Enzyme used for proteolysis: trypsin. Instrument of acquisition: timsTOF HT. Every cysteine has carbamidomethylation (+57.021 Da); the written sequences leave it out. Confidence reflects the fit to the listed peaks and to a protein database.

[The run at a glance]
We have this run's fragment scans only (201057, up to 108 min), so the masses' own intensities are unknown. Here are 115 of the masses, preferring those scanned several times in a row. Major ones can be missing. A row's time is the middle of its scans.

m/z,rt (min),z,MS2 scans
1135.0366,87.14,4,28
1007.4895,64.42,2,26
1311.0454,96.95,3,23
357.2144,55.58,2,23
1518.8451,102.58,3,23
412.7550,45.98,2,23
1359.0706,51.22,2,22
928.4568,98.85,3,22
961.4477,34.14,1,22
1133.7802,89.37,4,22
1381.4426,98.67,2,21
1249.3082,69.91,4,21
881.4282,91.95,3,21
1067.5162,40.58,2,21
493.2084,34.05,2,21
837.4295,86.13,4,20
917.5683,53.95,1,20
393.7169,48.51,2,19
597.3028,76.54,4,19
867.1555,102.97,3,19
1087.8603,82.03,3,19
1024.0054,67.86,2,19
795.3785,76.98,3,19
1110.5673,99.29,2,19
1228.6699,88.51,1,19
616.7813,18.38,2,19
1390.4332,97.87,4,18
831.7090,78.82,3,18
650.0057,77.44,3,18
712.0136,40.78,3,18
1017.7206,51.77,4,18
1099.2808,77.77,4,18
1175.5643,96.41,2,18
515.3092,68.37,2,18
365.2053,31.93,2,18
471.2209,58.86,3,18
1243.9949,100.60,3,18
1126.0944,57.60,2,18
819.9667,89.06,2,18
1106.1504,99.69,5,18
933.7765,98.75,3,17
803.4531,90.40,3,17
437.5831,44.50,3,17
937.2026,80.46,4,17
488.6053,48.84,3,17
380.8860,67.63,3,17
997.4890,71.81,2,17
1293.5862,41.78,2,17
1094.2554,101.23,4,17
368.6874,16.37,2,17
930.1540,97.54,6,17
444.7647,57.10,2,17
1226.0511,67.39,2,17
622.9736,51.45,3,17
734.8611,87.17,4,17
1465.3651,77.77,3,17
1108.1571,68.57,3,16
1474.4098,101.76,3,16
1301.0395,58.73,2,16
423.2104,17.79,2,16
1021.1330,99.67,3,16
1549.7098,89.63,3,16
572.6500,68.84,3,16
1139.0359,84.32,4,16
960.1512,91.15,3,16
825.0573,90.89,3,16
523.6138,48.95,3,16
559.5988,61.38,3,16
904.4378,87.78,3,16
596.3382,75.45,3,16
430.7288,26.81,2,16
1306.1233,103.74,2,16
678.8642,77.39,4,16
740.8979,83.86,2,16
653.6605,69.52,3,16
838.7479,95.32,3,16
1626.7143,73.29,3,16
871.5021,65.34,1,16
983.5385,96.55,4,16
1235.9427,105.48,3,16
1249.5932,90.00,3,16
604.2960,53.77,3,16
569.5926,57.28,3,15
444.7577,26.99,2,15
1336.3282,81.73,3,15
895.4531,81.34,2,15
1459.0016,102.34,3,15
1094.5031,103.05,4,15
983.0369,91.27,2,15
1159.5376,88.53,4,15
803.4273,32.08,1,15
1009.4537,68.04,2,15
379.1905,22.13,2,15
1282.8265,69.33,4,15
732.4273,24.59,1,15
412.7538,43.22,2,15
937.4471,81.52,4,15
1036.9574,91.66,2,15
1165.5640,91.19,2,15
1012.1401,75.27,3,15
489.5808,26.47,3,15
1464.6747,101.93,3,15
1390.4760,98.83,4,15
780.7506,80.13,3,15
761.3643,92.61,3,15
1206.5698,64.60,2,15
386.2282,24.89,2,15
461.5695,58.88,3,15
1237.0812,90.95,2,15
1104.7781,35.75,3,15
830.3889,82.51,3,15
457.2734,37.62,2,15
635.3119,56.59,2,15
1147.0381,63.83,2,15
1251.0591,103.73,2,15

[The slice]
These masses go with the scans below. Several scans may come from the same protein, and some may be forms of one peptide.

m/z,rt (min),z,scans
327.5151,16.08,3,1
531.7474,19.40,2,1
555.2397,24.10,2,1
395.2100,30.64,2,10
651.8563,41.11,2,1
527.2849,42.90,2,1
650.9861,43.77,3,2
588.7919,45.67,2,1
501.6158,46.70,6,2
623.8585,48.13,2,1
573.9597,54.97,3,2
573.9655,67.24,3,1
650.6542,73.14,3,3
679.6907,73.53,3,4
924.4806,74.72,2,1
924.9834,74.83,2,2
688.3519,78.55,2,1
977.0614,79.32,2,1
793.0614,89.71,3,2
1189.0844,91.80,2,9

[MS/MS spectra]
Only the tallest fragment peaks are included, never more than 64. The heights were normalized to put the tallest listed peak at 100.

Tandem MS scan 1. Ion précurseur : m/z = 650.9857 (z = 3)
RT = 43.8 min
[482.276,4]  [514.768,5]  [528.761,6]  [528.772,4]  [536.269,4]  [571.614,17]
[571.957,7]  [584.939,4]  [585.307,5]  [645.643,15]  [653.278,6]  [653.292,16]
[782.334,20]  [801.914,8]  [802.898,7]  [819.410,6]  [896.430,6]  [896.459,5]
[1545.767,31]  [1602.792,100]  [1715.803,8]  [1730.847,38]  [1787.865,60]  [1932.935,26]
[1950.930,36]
Candidate sequences:
  YGQGPSRPNVIEGEYER: 90%
Interpreted peaks:
[482.276,4](?)  [514.768,5](?)  [528.761,6](b10(2+))  [528.772,4](?)  [536.269,4](?)  [571.614,17](?)
[571.957,7](?)  [584.939,4](?)  [585.307,5](b11(2+))  [645.643,15](?)  [653.278,6](?)  [653.292,16](y5)
[782.334,20](y6)  [801.914,8](?)  [802.898,7](?)  [819.410,6](?)  [896.430,6](?)  [896.459,5](?)
[1545.767,31](y13)  [1602.792,100](y14)  [1715.803,8](?)  [1730.847,38](y15)  [1787.865,60](y16)  [1932.935,26](?)
[1950.930,36](prec)

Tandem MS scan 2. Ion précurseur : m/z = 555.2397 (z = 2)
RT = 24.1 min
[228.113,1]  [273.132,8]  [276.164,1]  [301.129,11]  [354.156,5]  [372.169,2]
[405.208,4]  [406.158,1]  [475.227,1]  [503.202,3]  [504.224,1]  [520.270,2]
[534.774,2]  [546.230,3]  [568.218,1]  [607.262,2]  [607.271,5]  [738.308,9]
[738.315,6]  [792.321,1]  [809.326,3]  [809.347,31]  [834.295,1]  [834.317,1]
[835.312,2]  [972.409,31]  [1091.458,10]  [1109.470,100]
Candidate sequences:
  HYAMSDETR: 99%
Interpreted peaks:
[228.113,1](?)  [273.132,8](a2)  [276.164,1](y2)  [301.129,11](b2)  [354.156,5](b3-H2O)  [372.169,2](b3)
[405.208,4](y3)  [406.158,1](?)  [475.227,1](?)  [503.202,3](b4)  [504.224,1](?)  [520.270,2](?)
[534.774,2](?)  [546.230,3](prec-H2O(2+))  [568.218,1](?)  [607.262,2](?)  [607.271,5](y5)  [738.308,9](y6)
[738.315,6](?)  [792.321,1](y7-NH3)  [809.326,3](?)  [809.347,31](y7)  [834.295,1](?)  [834.317,1](b7)
[835.312,2](?)  [972.409,31](y8)  [1091.458,10](?)  [1109.470,100](prec)

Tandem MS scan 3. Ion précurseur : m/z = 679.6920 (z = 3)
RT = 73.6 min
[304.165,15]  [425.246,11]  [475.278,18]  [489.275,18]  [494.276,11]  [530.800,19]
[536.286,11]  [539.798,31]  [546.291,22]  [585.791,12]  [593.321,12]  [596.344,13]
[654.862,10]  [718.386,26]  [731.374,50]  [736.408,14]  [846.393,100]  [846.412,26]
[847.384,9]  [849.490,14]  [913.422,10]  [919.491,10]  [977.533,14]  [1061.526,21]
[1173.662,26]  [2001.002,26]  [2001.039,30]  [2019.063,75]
Candidate sequences:
  LEHGVSLLQTLDGQELER: 99%
Interpreted peaks:
[304.165,15](y2)  [425.246,11](b8(2+))  [475.278,18](?)  [489.275,18](b9(2+))  [494.276,11](?)  [530.800,19](b10-H2O(2+))
[536.286,11](b5)  [539.798,31](b10(2+))  [546.291,22](y4)  [585.791,12](y10-H2O(2+))  [593.321,12](?)  [596.344,13](b11(2+))
[654.862,10](?)  [718.386,26](b7-H2O)  [731.374,50](y6)  [736.408,14](b7)  [846.393,100](y7)  [846.412,26](?)
[847.384,9](?)  [849.490,14](b8)  [913.422,10](?)  [919.491,10](?)  [977.533,14](b9)  [1061.526,21](?)
[1173.662,26](b11-H2O)  [2001.002,26](?)  [2001.039,30](?)  [2019.063,75](?)

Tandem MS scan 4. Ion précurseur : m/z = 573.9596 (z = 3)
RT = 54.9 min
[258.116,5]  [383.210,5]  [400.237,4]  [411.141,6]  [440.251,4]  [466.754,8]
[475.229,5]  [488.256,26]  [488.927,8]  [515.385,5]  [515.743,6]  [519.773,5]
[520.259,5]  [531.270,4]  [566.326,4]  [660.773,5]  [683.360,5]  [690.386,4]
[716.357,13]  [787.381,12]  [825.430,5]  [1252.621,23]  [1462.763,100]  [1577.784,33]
Candidate sequences:
  AADPLSQHLANAMPQR: 99%
Interpreted peaks:
[258.116,5](?)  [383.210,5](y3-NH3)  [400.237,4](y3)  [411.141,6](?)  [440.251,4](?)  [466.754,8](?)
[475.229,5](?)  [488.256,26](y13(3+))  [488.927,8](?)  [515.385,5](?)  [515.743,6](?)  [519.773,5](?)
[520.259,5](?)  [531.270,4](y4)  [566.326,4](?)  [660.773,5](?)  [683.360,5](y12(2+))  [690.386,4](?)
[716.357,13](y6)  [787.381,12](y7)  [825.430,5](?)  [1252.621,23](y11)  [1462.763,100](y13)  [1577.784,33](y14)

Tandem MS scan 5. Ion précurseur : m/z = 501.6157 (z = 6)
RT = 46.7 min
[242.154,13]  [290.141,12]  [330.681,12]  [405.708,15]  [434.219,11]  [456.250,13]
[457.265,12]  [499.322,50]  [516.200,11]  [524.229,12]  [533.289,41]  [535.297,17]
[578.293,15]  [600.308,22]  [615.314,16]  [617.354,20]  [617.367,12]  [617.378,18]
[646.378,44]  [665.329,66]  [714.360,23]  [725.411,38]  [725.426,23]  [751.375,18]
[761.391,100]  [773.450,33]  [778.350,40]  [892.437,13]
Candidate sequences: none found

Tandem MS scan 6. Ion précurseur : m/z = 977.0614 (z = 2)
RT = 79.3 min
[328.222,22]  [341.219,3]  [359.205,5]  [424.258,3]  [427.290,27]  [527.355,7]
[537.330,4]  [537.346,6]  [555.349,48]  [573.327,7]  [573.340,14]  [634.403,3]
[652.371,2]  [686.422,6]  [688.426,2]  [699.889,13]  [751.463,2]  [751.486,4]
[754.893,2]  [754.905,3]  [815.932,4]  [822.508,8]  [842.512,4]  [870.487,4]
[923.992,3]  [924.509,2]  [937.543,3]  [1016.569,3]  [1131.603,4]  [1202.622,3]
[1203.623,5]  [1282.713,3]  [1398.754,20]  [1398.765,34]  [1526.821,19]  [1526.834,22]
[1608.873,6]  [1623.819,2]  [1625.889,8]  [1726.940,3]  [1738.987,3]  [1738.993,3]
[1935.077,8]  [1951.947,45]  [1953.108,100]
Candidate sequences:
  TLLVQPVADSSGVITLSPR: 99%
Interpreted peaks:
[328.222,22](b3)  [341.219,3](int(LVQ))  [359.205,5](y3)  [424.258,3](int(VQPV))  [427.290,27](b4)  [527.355,7](a5)
[537.330,4](?)  [537.346,6](b5-H2O)  [555.349,48](b5)  [573.327,7](?)  [573.340,14](y5)  [634.403,3](b6-H2O)
[652.371,2](?)  [686.422,6](y6)  [688.426,2](?)  [699.889,13](y14(2+))  [751.463,2](b7)  [751.486,4](?)
[754.893,2](?)  [754.905,3](y15-H2O(2+))  [815.932,4](?)  [822.508,8](b8)  [842.512,4](y8)  [870.487,4](?)
[923.992,3](?)  [924.509,2](?)  [937.543,3](b9)  [1016.569,3](y10)  [1131.603,4](y11)  [1202.622,3](y12)
[1203.623,5](?)  [1282.713,3](?)  [1398.754,20](y14)  [1398.765,34](?)  [1526.821,19](y15)  [1526.834,22](?)
[1608.873,6](y16-NH3)  [1623.819,2](?)  [1625.889,8](y16)  [1726.940,3](?)  [1738.987,3](y17)  [1738.993,3](?)
[1935.077,8](?)  [1951.947,45](?)  [1953.108,100](prec)

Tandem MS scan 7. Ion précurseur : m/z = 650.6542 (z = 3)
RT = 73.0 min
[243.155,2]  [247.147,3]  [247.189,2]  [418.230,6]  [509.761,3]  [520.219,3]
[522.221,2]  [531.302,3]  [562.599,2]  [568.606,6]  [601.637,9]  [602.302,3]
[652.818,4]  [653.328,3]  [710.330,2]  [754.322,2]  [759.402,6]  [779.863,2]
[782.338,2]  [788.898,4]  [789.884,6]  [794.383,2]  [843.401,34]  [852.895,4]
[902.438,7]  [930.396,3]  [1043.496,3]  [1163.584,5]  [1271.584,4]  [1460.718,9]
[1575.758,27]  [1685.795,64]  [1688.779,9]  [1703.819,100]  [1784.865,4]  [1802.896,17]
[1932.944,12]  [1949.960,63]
Candidate sequences:
  FVQDGVHNFFNNLGDVK: 85%
  FVQDGVHNFFNNIGDVK: 10%
Mass alone cannot separate the I and L versions.
Interpreted peaks (first sequence):
[243.155,2](?)  [247.147,3](b2)  [247.189,2](?)  [418.230,6](y4)  [509.761,3](?)  [520.219,3](?)
[522.221,2](?)  [531.302,3](?)  [562.599,2](?)  [568.606,6](?)  [601.637,9](y16(3+))  [602.302,3](?)
[652.818,4](y11(2+))  [653.328,3](?)  [710.330,2](b12(2+))  [754.322,2](?)  [759.402,6](y7)  [779.863,2](y14-NH3(2+))
[782.338,2](?)  [788.898,4](?)  [789.884,6](?)  [794.383,2](?)  [843.401,34](y15-H2O(2+))  [852.895,4](b15(2+))
[902.438,7](b16(2+))  [930.396,3](?)  [1043.496,3](?)  [1163.584,5](?)  [1271.584,4](?)  [1460.718,9](y13)
[1575.758,27](y14)  [1685.795,64](y15-H2O)  [1688.779,9](?)  [1703.819,100](y15)  [1784.865,4](y16-H2O)  [1802.896,17](y16)
[1932.944,12](?)  [1949.960,63](prec)

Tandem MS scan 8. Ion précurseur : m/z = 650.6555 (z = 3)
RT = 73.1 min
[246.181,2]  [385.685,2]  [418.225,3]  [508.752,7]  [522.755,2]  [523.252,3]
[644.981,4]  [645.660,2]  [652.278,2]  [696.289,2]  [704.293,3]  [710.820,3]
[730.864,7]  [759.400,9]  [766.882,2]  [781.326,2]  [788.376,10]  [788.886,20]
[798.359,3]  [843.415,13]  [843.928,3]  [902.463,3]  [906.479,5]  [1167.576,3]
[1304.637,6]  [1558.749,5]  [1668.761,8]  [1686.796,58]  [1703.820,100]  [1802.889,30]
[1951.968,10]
The same precursor as scan 7 and at about the same time. Shared peaks include that scan's y4, y7, y15 and y16.
Candidate sequences:
  FVQDGVHNFFNNLGDVK: 85%
  FVQDGVHNFFNNIGDVK: 10%
Mass alone cannot separate the I and L versions.
Interpreted peaks (first sequence):
[246.181,2](y2)  [385.685,2](?)  [418.225,3](y4)  [508.752,7](?)  [522.755,2](b9(2+))  [523.252,3](?)
[644.981,4](prec-NH3(3+))  [645.660,2](?)  [652.278,2](?)  [696.289,2](?)  [704.293,3](?)  [710.820,3](?)
[730.864,7](y13(2+))  [759.400,9](y7)  [766.882,2](b13(2+))  [781.326,2](?)  [788.376,10](y14(2+))  [788.886,20](?)
[798.359,3](?)  [843.415,13](y15-H2O(2+))  [843.928,3](?)  [902.463,3](?)  [906.479,5](y8)  [1167.576,3](y10)
[1304.637,6](y11)  [1558.749,5](y14-NH3)  [1668.761,8](?)  [1686.796,58](b15-H2O)  [1703.820,100](y15)  [1802.889,30](y16)
[1951.968,10](?)

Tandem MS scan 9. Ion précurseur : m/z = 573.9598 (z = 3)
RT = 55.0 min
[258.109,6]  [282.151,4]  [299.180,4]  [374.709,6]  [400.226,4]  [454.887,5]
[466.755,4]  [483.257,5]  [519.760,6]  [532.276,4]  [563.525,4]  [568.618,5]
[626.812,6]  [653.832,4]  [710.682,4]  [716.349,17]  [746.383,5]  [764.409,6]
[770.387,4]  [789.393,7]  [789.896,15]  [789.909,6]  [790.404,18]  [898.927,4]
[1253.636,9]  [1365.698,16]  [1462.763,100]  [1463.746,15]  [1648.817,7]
Candidate sequences:
  AADPLSQHLANAMPQR: 90%
Interpreted peaks:
[258.109,6](b3)  [282.151,4](?)  [299.180,4](?)  [374.709,6](?)  [400.226,4](y3)  [454.887,5](?)
[466.755,4](?)  [483.257,5](?)  [519.760,6](?)  [532.276,4](?)  [563.525,4](?)  [568.618,5](?)
[626.812,6](y11(2+))  [653.832,4](?)  [710.682,4](?)  [716.349,17](y6)  [746.383,5](?)  [764.409,6](?)
[770.387,4](?)  [789.393,7](y14(2+))  [789.896,15](?)  [789.909,6](?)  [790.404,18](?)  [898.927,4](?)
[1253.636,9](?)  [1365.698,16](y12)  [1462.763,100](y13)  [1463.746,15](?)  [1648.817,7](y15)

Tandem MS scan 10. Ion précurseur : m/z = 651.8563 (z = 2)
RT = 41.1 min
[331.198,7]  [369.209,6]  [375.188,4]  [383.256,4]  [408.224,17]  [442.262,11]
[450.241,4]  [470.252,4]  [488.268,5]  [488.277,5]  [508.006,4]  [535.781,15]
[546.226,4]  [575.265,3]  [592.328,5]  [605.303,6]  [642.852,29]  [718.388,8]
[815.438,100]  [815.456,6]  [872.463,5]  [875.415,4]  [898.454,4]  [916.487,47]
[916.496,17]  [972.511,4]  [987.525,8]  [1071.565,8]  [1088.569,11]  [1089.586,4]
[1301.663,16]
Candidate sequences:
  TLTATPINSQTR: 99%
Interpreted peaks:
[331.198,7](?)  [369.209,6](b4-H2O)  [375.188,4](?)  [383.256,4](?)  [408.224,17](y7(2+))  [442.262,11](?)
[450.241,4](?)  [470.252,4](?)  [488.268,5](b5)  [488.277,5](?)  [508.006,4](?)  [535.781,15](y10-H2O(2+))
[546.226,4](?)  [575.265,3](?)  [592.328,5](y11-H2O(2+))  [605.303,6](y5)  [642.852,29](prec-H2O(2+))  [718.388,8](y6)
[815.438,100](y7)  [815.456,6](?)  [872.463,5](?)  [875.415,4](?)  [898.454,4](?)  [916.487,47](y8)
[916.496,17](?)  [972.511,4](?)  [987.525,8](y9)  [1071.565,8](?)  [1088.569,11](y10)  [1089.586,4](?)
[1301.663,16](?)

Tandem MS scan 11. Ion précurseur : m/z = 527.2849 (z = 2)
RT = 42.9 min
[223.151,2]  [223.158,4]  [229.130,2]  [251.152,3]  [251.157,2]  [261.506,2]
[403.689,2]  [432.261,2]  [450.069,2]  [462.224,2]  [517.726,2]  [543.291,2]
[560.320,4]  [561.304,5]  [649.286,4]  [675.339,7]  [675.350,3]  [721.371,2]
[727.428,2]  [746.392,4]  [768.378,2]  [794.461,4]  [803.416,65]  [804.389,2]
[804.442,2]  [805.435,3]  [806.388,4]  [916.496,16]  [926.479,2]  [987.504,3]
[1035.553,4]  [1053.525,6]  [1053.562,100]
Candidate sequences:
  HIGWQVTGR: 99%
Interpreted peaks:
[223.151,2](?)  [223.158,4](a2)  [229.130,2](?)  [251.152,3](b2)  [251.157,2](?)  [261.506,2](?)
[403.689,2](?)  [432.261,2](y4)  [450.069,2](?)  [462.224,2](?)  [517.726,2](?)  [543.291,2](y5-NH3)
[560.320,4](y5)  [561.304,5](?)  [649.286,4](?)  [675.339,7](?)  [675.350,3](?)  [721.371,2](b6)
[727.428,2](?)  [746.392,4](y6)  [768.378,2](?)  [794.461,4](?)  [803.416,65](y7)  [804.389,2](?)
[804.442,2](?)  [805.435,3](?)  [806.388,4](?)  [916.496,16](y8)  [926.479,2](?)  [987.504,3](?)
[1035.553,4](?)  [1053.525,6](?)  [1053.562,100](prec)

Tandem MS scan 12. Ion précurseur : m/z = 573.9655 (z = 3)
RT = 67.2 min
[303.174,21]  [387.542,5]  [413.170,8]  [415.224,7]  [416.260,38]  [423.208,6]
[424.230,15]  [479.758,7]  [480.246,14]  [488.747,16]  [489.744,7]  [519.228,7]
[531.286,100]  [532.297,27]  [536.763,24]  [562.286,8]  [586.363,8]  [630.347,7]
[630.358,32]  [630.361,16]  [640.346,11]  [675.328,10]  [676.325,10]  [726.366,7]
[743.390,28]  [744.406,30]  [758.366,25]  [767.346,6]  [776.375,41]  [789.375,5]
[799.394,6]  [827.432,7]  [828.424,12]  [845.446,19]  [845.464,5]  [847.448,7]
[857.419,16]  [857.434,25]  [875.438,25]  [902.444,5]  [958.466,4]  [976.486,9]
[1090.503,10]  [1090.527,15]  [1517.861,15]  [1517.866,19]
Candidate sequences:
  SFFHGVTVTNVDIGAR: 99%
Interpreted peaks:
[303.174,21](y3)  [387.542,5](?)  [413.170,8](?)  [415.224,7](?)  [416.260,38](y4)  [423.208,6](?)
[424.230,15](?)  [479.758,7](?)  [480.246,14](?)  [488.747,16](b9(2+))  [489.744,7](?)  [519.228,7](b4)
[531.286,100](y5)  [532.297,27](?)  [536.763,24](b10-H2O(2+))  [562.286,8](?)  [586.363,8](?)  [630.347,7](?)
[630.358,32](y6)  [630.361,16](?)  [640.346,11](?)  [675.328,10](b6)  [676.325,10](?)  [726.366,7](?)
[743.390,28](y14(2+))  [744.406,30](y7)  [758.366,25](b7-H2O)  [767.346,6](?)  [776.375,41](b7)  [789.375,5](?)
[799.394,6](?)  [827.432,7](y8-H2O)  [828.424,12](y8-NH3)  [845.446,19](y8)  [845.464,5](?)  [847.448,7](a8)
[857.419,16](?)  [857.434,25](b8-H2O)  [875.438,25](b8)  [902.444,5](?)  [958.466,4](b9-H2O)  [976.486,9](b9)
[1090.503,10](?)  [1090.527,15](b10)  [1517.861,15](?)  [1517.866,19](?)

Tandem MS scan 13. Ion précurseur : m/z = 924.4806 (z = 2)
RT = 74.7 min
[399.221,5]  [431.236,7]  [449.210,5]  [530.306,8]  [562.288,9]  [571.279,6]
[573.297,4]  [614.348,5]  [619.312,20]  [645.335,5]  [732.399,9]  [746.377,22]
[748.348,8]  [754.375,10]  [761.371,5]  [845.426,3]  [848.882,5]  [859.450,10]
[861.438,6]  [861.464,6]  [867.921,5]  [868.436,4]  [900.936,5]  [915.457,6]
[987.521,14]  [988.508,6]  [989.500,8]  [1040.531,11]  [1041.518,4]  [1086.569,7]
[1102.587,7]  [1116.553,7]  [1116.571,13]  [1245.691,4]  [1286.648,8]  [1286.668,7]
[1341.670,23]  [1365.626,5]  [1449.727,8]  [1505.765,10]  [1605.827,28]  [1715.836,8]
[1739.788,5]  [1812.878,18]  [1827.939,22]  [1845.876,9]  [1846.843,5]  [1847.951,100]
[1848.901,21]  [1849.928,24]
Candidate sequences:
  IEVGYGLEGAITDVQAGR: 99%
Interpreted peaks:
[399.221,5](b4)  [431.236,7](y4)  [449.210,5](?)  [530.306,8](y5)  [562.288,9](b5)  [571.279,6](?)
[573.297,4](?)  [614.348,5](?)  [619.312,20](b6)  [645.335,5](y6)  [732.399,9](b7)  [746.377,22](y7)
[748.348,8](?)  [754.375,10](?)  [761.371,5](?)  [845.426,3](?)  [848.882,5](?)  [859.450,10](y8)
[861.438,6](b8)  [861.464,6](?)  [867.921,5](y17(2+))  [868.436,4](?)  [900.936,5](?)  [915.457,6](prec-H2O(2+))
[987.521,14](y10)  [988.508,6](?)  [989.500,8](b10)  [1040.531,11](?)  [1041.518,4](?)  [1086.569,7](?)
[1102.587,7](b11)  [1116.553,7](?)  [1116.571,13](y11)  [1245.691,4](?)  [1286.648,8](?)  [1286.668,7](y13)
[1341.670,23](?)  [1365.626,5](?)  [1449.727,8](y14)  [1505.765,10](?)  [1605.827,28](y16)  [1715.836,8](?)
[1739.788,5](?)  [1812.878,18](?)  [1827.939,22](?)  [1845.876,9](?)  [1846.843,5](?)  [1847.951,100](prec)
[1848.901,21](?)  [1849.928,24](?)

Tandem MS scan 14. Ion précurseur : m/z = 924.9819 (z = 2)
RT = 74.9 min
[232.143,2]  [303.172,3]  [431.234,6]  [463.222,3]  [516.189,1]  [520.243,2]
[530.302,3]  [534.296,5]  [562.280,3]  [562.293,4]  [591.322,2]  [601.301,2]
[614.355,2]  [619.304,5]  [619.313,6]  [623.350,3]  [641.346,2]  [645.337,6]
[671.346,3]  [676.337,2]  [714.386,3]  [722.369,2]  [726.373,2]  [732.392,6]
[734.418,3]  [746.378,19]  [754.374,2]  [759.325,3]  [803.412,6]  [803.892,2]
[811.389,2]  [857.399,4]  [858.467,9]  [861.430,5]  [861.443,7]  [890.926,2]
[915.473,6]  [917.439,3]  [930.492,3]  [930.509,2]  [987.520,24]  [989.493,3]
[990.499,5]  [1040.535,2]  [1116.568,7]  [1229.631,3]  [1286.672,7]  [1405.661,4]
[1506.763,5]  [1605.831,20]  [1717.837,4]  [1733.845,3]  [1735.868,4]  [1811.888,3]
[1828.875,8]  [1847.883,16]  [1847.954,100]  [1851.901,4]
Candidate sequences:
  IEVGYGLEGAITDVQAGR as its M+1 isotope: 99%
Interpreted peaks:
[232.143,2](y2)  [303.172,3](y3)  [431.234,6](y4)  [463.222,3](?)  [516.189,1](?)  [520.243,2](?)
[530.302,3](y5)  [534.296,5](?)  [562.280,3](?)  [562.293,4](b5)  [591.322,2](?)  [601.301,2](b6-H2O)
[614.355,2](?)  [619.304,5](?)  [619.313,6](b6)  [623.350,3](?)  [641.346,2](?)  [645.337,6](y6)
[671.346,3](?)  [676.337,2](?)  [714.386,3](b7-H2O)  [722.369,2](?)  [726.373,2](?)  [732.392,6](b7)
[734.418,3](?)  [746.378,19](y7)  [754.374,2](?)  [759.325,3](?)  [803.412,6](y16(2+))  [803.892,2](?)
[811.389,2](?)  [857.399,4](?)  [858.467,9](?)  [861.430,5](b8)  [861.443,7](?)  [890.926,2](?)
[915.473,6](prec-H2O(2+))  [917.439,3](?)  [930.492,3](y9)  [930.509,2](?)  [987.520,24](y10)  [989.493,3](b10)
[990.499,5](b10 isotope)  [1040.535,2](?)  [1116.568,7](y11)  [1229.631,3](y12)  [1286.672,7](y13)  [1405.661,4](?)
[1506.763,5](y15)  [1605.831,20](y16)  [1717.837,4](y17-NH3)  [1733.845,3](?)  [1735.868,4](?)  [1811.888,3](?)
[1828.875,8](?)  [1847.883,16](?)  [1847.954,100](prec)  [1851.901,4](?)

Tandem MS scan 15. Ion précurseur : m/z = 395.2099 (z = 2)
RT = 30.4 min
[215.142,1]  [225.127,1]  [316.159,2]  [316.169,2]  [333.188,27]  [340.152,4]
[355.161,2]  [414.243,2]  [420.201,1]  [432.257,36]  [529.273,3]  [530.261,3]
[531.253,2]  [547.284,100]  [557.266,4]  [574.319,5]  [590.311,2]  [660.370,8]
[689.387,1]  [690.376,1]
Candidate sequences:
  EIDVSAR: 65%
  ELDVSAR: 30%
Mass alone cannot separate the I and L versions.
Interpreted peaks (first sequence):
[215.142,1](a2)  [225.127,1](b2-H2O)  [316.159,2](y3-NH3)  [316.169,2](?)  [333.188,27](y3)  [340.152,4](b3-H2O)
[355.161,2](?)  [414.243,2](y4-H2O)  [420.201,1](?)  [432.257,36](y4)  [529.273,3](y5-H2O)  [530.261,3](y5-NH3)
[531.253,2](?)  [547.284,100](y5)  [557.266,4](?)  [574.319,5](?)  [590.311,2](?)  [660.370,8](y6)
[689.387,1](?)  [690.376,1](?)

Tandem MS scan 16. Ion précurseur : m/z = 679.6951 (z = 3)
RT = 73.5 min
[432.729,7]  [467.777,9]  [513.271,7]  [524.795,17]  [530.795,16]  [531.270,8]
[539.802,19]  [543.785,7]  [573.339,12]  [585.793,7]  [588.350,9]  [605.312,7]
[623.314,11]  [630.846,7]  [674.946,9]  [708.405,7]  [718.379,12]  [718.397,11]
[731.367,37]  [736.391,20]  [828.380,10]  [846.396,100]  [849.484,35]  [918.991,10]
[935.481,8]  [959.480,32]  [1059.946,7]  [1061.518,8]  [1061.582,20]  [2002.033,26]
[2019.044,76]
Same precursor as scan 3 and at about the same time. Shared peaks include that scan's b8, b10(2+), y6 and y7.
Candidate sequences:
  LEHGVSLLQTLDGQELER: 90%
Interpreted peaks:
[432.729,7](?)  [467.777,9](?)  [513.271,7](?)  [524.795,17](?)  [530.795,16](b10-H2O(2+))  [531.270,8](?)
[539.802,19](b10(2+))  [543.785,7](?)  [573.339,12](?)  [585.793,7](y10-H2O(2+))  [588.350,9](?)  [605.312,7](?)
[623.314,11](b6)  [630.846,7](?)  [674.946,9](?)  [708.405,7](?)  [718.379,12](?)  [718.397,11](?)
[731.367,37](y6)  [736.391,20](?)  [828.380,10](y7-H2O)  [846.396,100](y7)  [849.484,35](b8)  [918.991,10](?)
[935.481,8](?)  [959.480,32](y8)  [1059.946,7](?)  [1061.518,8](?)  [1061.582,20](?)  [2002.033,26](?)
[2019.044,76](?)

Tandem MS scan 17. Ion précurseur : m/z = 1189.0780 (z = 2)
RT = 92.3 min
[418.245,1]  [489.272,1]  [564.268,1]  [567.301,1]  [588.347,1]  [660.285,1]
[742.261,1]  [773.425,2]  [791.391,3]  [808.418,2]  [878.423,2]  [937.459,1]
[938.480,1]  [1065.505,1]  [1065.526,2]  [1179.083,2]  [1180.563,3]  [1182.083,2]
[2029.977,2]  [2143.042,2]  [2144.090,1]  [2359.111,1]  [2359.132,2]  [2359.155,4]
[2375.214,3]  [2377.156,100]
Candidate sequences:
  YAITDNLSASLYGAELEDIYR: 90%
Interpreted peaks:
[418.245,1](?)  [489.272,1](?)  [564.268,1](b5)  [567.301,1](?)  [588.347,1](?)  [660.285,1](?)
[742.261,1](?)  [773.425,2](?)  [791.391,3](b7)  [808.418,2](y6)  [878.423,2](b8)  [937.459,1](y7)
[938.480,1](?)  [1065.505,1](?)  [1065.526,2](y9)  [1179.083,2](?)  [1180.563,3](prec-NH3(2+))  [1182.083,2](?)
[2029.977,2](y18)  [2143.042,2](y19)  [2144.090,1](?)  [2359.111,1](?)  [2359.132,2](?)  [2359.155,4](?)
[2375.214,3](?)  [2377.156,100](prec)

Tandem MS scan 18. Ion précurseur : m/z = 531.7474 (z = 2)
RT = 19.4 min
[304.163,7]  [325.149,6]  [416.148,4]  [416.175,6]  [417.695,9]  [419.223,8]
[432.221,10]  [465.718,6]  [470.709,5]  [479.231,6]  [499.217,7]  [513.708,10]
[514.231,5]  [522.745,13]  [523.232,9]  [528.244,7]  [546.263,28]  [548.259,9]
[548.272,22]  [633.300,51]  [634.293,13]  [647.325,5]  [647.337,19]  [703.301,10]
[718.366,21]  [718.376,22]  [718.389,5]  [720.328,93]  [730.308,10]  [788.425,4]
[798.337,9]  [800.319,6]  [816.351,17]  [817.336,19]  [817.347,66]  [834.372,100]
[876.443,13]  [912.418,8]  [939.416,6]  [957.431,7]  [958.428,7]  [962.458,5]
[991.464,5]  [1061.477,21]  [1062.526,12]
Candidate sequences:
  DLNSSNQER: 98%
Interpreted peaks:
[304.163,7](y2)  [325.149,6](b3-H2O)  [416.148,4](?)  [416.175,6](?)  [417.695,9](y7(2+))  [419.223,8](?)
[432.221,10](y3)  [465.718,6](y8-NH3(2+))  [470.709,5](?)  [479.231,6](?)  [499.217,7](b5-H2O)  [513.708,10](?)
[514.231,5](?)  [522.745,13](prec-H2O(2+))  [523.232,9](prec-NH3(2+))  [528.244,7](y4-H2O)  [546.263,28](y4)  [548.259,9](?)
[548.272,22](?)  [633.300,51](y5)  [634.293,13](?)  [647.325,5](?)  [647.337,19](?)  [703.301,10](y6-NH3)
[718.366,21](?)  [718.376,22](?)  [718.389,5](?)  [720.328,93](y6)  [730.308,10](?)  [788.425,4](?)
[798.337,9](?)  [800.319,6](?)  [816.351,17](y7-H2O)  [817.336,19](?)  [817.347,66](y7-NH3)  [834.372,100](y7)
[876.443,13](?)  [912.418,8](?)  [939.416,6](?)  [957.431,7](?)  [958.428,7](?)  [962.458,5](?)
[991.464,5](?)  [1061.477,21](?)  [1062.526,12](?)

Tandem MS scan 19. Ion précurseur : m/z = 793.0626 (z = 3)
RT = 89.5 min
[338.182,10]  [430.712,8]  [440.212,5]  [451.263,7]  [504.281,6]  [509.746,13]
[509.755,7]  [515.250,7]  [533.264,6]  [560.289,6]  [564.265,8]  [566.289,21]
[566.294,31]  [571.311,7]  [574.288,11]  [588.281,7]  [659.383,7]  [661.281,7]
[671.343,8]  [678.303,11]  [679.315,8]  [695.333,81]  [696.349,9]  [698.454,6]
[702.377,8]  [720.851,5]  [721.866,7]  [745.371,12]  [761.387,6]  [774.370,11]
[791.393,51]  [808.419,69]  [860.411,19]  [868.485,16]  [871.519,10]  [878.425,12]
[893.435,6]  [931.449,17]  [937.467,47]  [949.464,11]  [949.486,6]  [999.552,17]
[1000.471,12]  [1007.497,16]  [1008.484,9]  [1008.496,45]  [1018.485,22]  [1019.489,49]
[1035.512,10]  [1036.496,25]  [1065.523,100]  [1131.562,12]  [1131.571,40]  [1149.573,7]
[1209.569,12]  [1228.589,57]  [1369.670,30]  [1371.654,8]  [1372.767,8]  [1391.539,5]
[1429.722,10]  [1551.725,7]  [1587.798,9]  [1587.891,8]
Same neutral mass as scan 17, at another charge, but 3 min earlier. Recurring here: that scan's b5, b7, b8, y6, y7 and y9.
Candidate sequences:
  YAITDNLSASLYGAELEDIYR: 99%
Interpreted peaks:
[338.182,10](y2)  [430.712,8](?)  [440.212,5](?)  [451.263,7](y3)  [504.281,6](?)  [509.746,13](?)
[509.755,7](?)  [515.250,7](?)  [533.264,6](y9(2+))  [560.289,6](?)  [564.265,8](b5)  [566.289,21](?)
[566.294,31](y4)  [571.311,7](?)  [574.288,11](?)  [588.281,7](?)  [659.383,7](?)  [661.281,7](b6-NH3)
[671.343,8](y11(2+))  [678.303,11](b6)  [679.315,8](?)  [695.333,81](y5)  [696.349,9](?)  [698.454,6](?)
[702.377,8](?)  [720.851,5](?)  [721.866,7](?)  [745.371,12](?)  [761.387,6](?)  [774.370,11](b7-NH3)
[791.393,51](b7)  [808.419,69](y6)  [860.411,19](b8-H2O)  [868.485,16](?)  [871.519,10](?)  [878.425,12](b8)
[893.435,6](?)  [931.449,17](b9-H2O)  [937.467,47](y7)  [949.464,11](b9)  [949.486,6](?)  [999.552,17](?)
[1000.471,12](?)  [1007.497,16](?)  [1008.484,9](?)  [1008.496,45](y8)  [1018.485,22](b10-H2O)  [1019.489,49](?)
[1035.512,10](?)  [1036.496,25](b10)  [1065.523,100](y9)  [1131.562,12](?)  [1131.571,40](b11-H2O)  [1149.573,7](b11)
[1209.569,12](?)  [1228.589,57](y10)  [1369.670,30](b13)  [1371.654,8](?)  [1372.767,8](?)  [1391.539,5](?)
[1429.722,10](?)  [1551.725,7](b15-H2O)  [1587.798,9](?)  [1587.891,8](?)

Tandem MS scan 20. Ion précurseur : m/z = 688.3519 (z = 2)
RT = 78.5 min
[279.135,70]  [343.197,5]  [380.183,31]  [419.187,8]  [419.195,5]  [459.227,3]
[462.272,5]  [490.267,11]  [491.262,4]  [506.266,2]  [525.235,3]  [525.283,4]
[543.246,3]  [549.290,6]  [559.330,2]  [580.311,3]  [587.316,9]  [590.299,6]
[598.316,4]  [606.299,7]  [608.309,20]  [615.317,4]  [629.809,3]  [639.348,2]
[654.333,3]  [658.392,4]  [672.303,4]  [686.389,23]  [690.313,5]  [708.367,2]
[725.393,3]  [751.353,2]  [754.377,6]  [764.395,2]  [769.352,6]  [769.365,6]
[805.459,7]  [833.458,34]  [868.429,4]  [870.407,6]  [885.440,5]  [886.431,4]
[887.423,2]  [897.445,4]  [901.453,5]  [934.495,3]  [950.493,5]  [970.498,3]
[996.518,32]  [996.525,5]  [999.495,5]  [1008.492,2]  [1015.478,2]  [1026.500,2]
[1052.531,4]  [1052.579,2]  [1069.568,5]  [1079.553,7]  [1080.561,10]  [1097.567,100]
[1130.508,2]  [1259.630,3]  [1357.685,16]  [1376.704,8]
Candidate sequences:
  VKDFPVFYTPY: 99%
Interpreted peaks:
[279.135,70](y2)  [343.197,5](b3)  [380.183,31](y3)  [419.187,8](?)  [419.195,5](?)  [459.227,3](int(DFPV))
[462.272,5](a4)  [490.267,11](b4)  [491.262,4](?)  [506.266,2](?)  [525.235,3](y4-H2O)  [525.283,4](?)
[543.246,3](y4)  [549.290,6](b9(2+))  [559.330,2](?)  [580.311,3](?)  [587.316,9](b5)  [590.299,6](?)
[598.316,4](?)  [606.299,7](?)  [608.309,20](int(PVFYT))  [615.317,4](?)  [629.809,3](y10-H2O(2+))  [639.348,2](?)
[654.333,3](?)  [658.392,4](a6)  [672.303,4](y5-H2O)  [686.389,23](b6)  [690.313,5](y5)  [708.367,2](?)
[725.393,3](?)  [751.353,2](?)  [754.377,6](?)  [764.395,2](?)  [769.352,6](?)  [769.365,6](?)
[805.459,7](a7)  [833.458,34](b7)  [868.429,4](y7-H2O)  [870.407,6](?)  [885.440,5](?)  [886.431,4](y7)
[887.423,2](?)  [897.445,4](?)  [901.453,5](?)  [934.495,3](?)  [950.493,5](?)  [970.498,3](?)
[996.518,32](b8)  [996.525,5](?)  [999.495,5](?)  [1008.492,2](?)  [1015.478,2](?)  [1026.500,2](?)
[1052.531,4](?)  [1052.579,2](?)  [1069.568,5](a9)  [1079.553,7](b9-H2O)  [1080.561,10](?)  [1097.567,100](b9)
[1130.508,2](y9-H2O)  [1259.630,3](?)  [1357.685,16](?)  [1376.704,8](?)

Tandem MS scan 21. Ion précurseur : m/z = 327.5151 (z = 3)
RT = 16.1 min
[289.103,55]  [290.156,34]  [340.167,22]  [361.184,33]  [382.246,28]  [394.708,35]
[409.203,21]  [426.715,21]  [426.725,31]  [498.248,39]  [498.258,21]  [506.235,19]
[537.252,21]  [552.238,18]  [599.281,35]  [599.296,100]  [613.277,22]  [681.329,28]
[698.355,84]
Candidate sequences:
  KGPVTHEGR: 99%
Interpreted peaks:
[289.103,55](?)  [290.156,34](?)  [340.167,22](?)  [361.184,33](y3)  [382.246,28](b4)  [394.708,35](b8-H2O(2+))
[409.203,21](?)  [426.715,21](y8(2+))  [426.725,31](?)  [498.248,39](y4)  [498.258,21](?)  [506.235,19](?)
[537.252,21](?)  [552.238,18](?)  [599.281,35](?)  [599.296,100](y5)  [613.277,22](?)  [681.329,28](y6-NH3)
[698.355,84](y6)

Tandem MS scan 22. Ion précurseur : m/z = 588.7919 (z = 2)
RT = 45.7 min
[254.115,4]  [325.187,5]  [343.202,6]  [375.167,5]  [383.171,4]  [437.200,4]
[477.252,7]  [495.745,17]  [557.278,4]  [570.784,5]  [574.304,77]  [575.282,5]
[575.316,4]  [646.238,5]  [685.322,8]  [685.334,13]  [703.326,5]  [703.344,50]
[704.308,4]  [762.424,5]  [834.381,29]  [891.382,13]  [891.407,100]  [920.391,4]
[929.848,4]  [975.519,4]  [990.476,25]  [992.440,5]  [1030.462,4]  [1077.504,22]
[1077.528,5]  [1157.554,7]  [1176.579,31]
Candidate sequences:
  VSVGMEPACVK: 99%
Interpreted peaks:
[254.115,4](?)  [325.187,5](b4-H2O)  [343.202,6](b4)  [375.167,5](?)  [383.171,4](?)  [437.200,4](y8-H2O(2+))
[477.252,7](y4)  [495.745,17](y9(2+))  [557.278,4](y5-NH3)  [570.784,5](?)  [574.304,77](y5)  [575.282,5](?)
[575.316,4](?)  [646.238,5](?)  [685.322,8](?)  [685.334,13](y6-H2O)  [703.326,5](?)  [703.344,50](y6)
[704.308,4](?)  [762.424,5](?)  [834.381,29](y7)  [891.382,13](?)  [891.407,100](y8)  [920.391,4](?)
[929.848,4](?)  [975.519,4](?)  [990.476,25](y9)  [992.440,5](?)  [1030.462,4](b10)  [1077.504,22](y10)
[1077.528,5](?)  [1157.554,7](?)  [1176.579,31](prec)

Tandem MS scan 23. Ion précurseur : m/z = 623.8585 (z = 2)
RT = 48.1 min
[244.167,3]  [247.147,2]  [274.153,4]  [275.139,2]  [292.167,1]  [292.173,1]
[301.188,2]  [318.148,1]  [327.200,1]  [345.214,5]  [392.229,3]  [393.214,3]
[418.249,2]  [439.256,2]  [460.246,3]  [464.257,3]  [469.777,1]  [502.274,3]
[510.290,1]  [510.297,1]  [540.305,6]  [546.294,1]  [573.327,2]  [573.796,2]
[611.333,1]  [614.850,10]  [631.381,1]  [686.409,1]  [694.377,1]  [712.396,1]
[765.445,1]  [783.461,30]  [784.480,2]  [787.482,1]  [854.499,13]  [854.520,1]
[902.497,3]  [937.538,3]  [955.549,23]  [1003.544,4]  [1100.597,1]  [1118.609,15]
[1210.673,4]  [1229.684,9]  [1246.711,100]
Candidate sequences:
  KYTAPLLDTPK: 99%
Interpreted peaks:
[244.167,3](y2)  [247.147,2](?)  [274.153,4](b2-H2O)  [275.139,2](b2-NH3)  [292.167,1](b2)  [292.173,1](?)
[301.188,2](?)  [318.148,1](?)  [327.200,1](y3-H2O)  [345.214,5](y3)  [392.229,3](y7(2+))  [393.214,3](b3)
[418.249,2](?)  [439.256,2](int(PLLD))  [460.246,3](y4)  [464.257,3](b4)  [469.777,1](?)  [502.274,3](b9(2+))
[510.290,1](?)  [510.297,1](?)  [540.305,6](int(PLLDT))  [546.294,1](?)  [573.327,2](y5)  [573.796,2](?)
[611.333,1](?)  [614.850,10](prec-H2O(2+))  [631.381,1](?)  [686.409,1](y6)  [694.377,1](?)  [712.396,1](?)
[765.445,1](y7-H2O)  [783.461,30](y7)  [784.480,2](?)  [787.482,1](b7)  [854.499,13](y8)  [854.520,1](?)
[902.497,3](b8)  [937.538,3](y9-H2O)  [955.549,23](y9)  [1003.544,4](b9)  [1100.597,1](b10)  [1118.609,15](y10)
[1210.673,4](?)  [1229.684,9](?)  [1246.711,100](prec)

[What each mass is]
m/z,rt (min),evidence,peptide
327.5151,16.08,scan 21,KGPVTHEGR
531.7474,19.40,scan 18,DLNSSNQER
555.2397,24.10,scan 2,HYAMSDETR
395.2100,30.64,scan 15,EIDVSAR (I or L uncertain)
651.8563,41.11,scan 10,TLTATPINSQTR
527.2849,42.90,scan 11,HIGWQVTGR
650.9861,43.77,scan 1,YGQGPSRPNVIEGEYER
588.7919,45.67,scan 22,VSVGMEPACVK
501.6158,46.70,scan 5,unlabelled
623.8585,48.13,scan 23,KYTAPLLDTPK
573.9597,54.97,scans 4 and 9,AADPLSQHLANAMPQR
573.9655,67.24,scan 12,SFFHGVTVTNVDIGAR
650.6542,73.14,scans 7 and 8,FVQDGVHNFFNNLGDVK
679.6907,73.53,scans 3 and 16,LEHGVSLLQTLDGQELER
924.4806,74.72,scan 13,IEVGYGLEGAITDVQAGR
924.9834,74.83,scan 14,IEVGYGLEGAITDVQAGR as its M+1 isotope
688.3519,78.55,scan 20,VKDFPVFYTPY
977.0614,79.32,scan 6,TLLVQPVADSSGVITLSPR
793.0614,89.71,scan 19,YAITDNLSASLYGAELEDIYR
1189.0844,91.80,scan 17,YAITDNLSASLYGAELEDIYR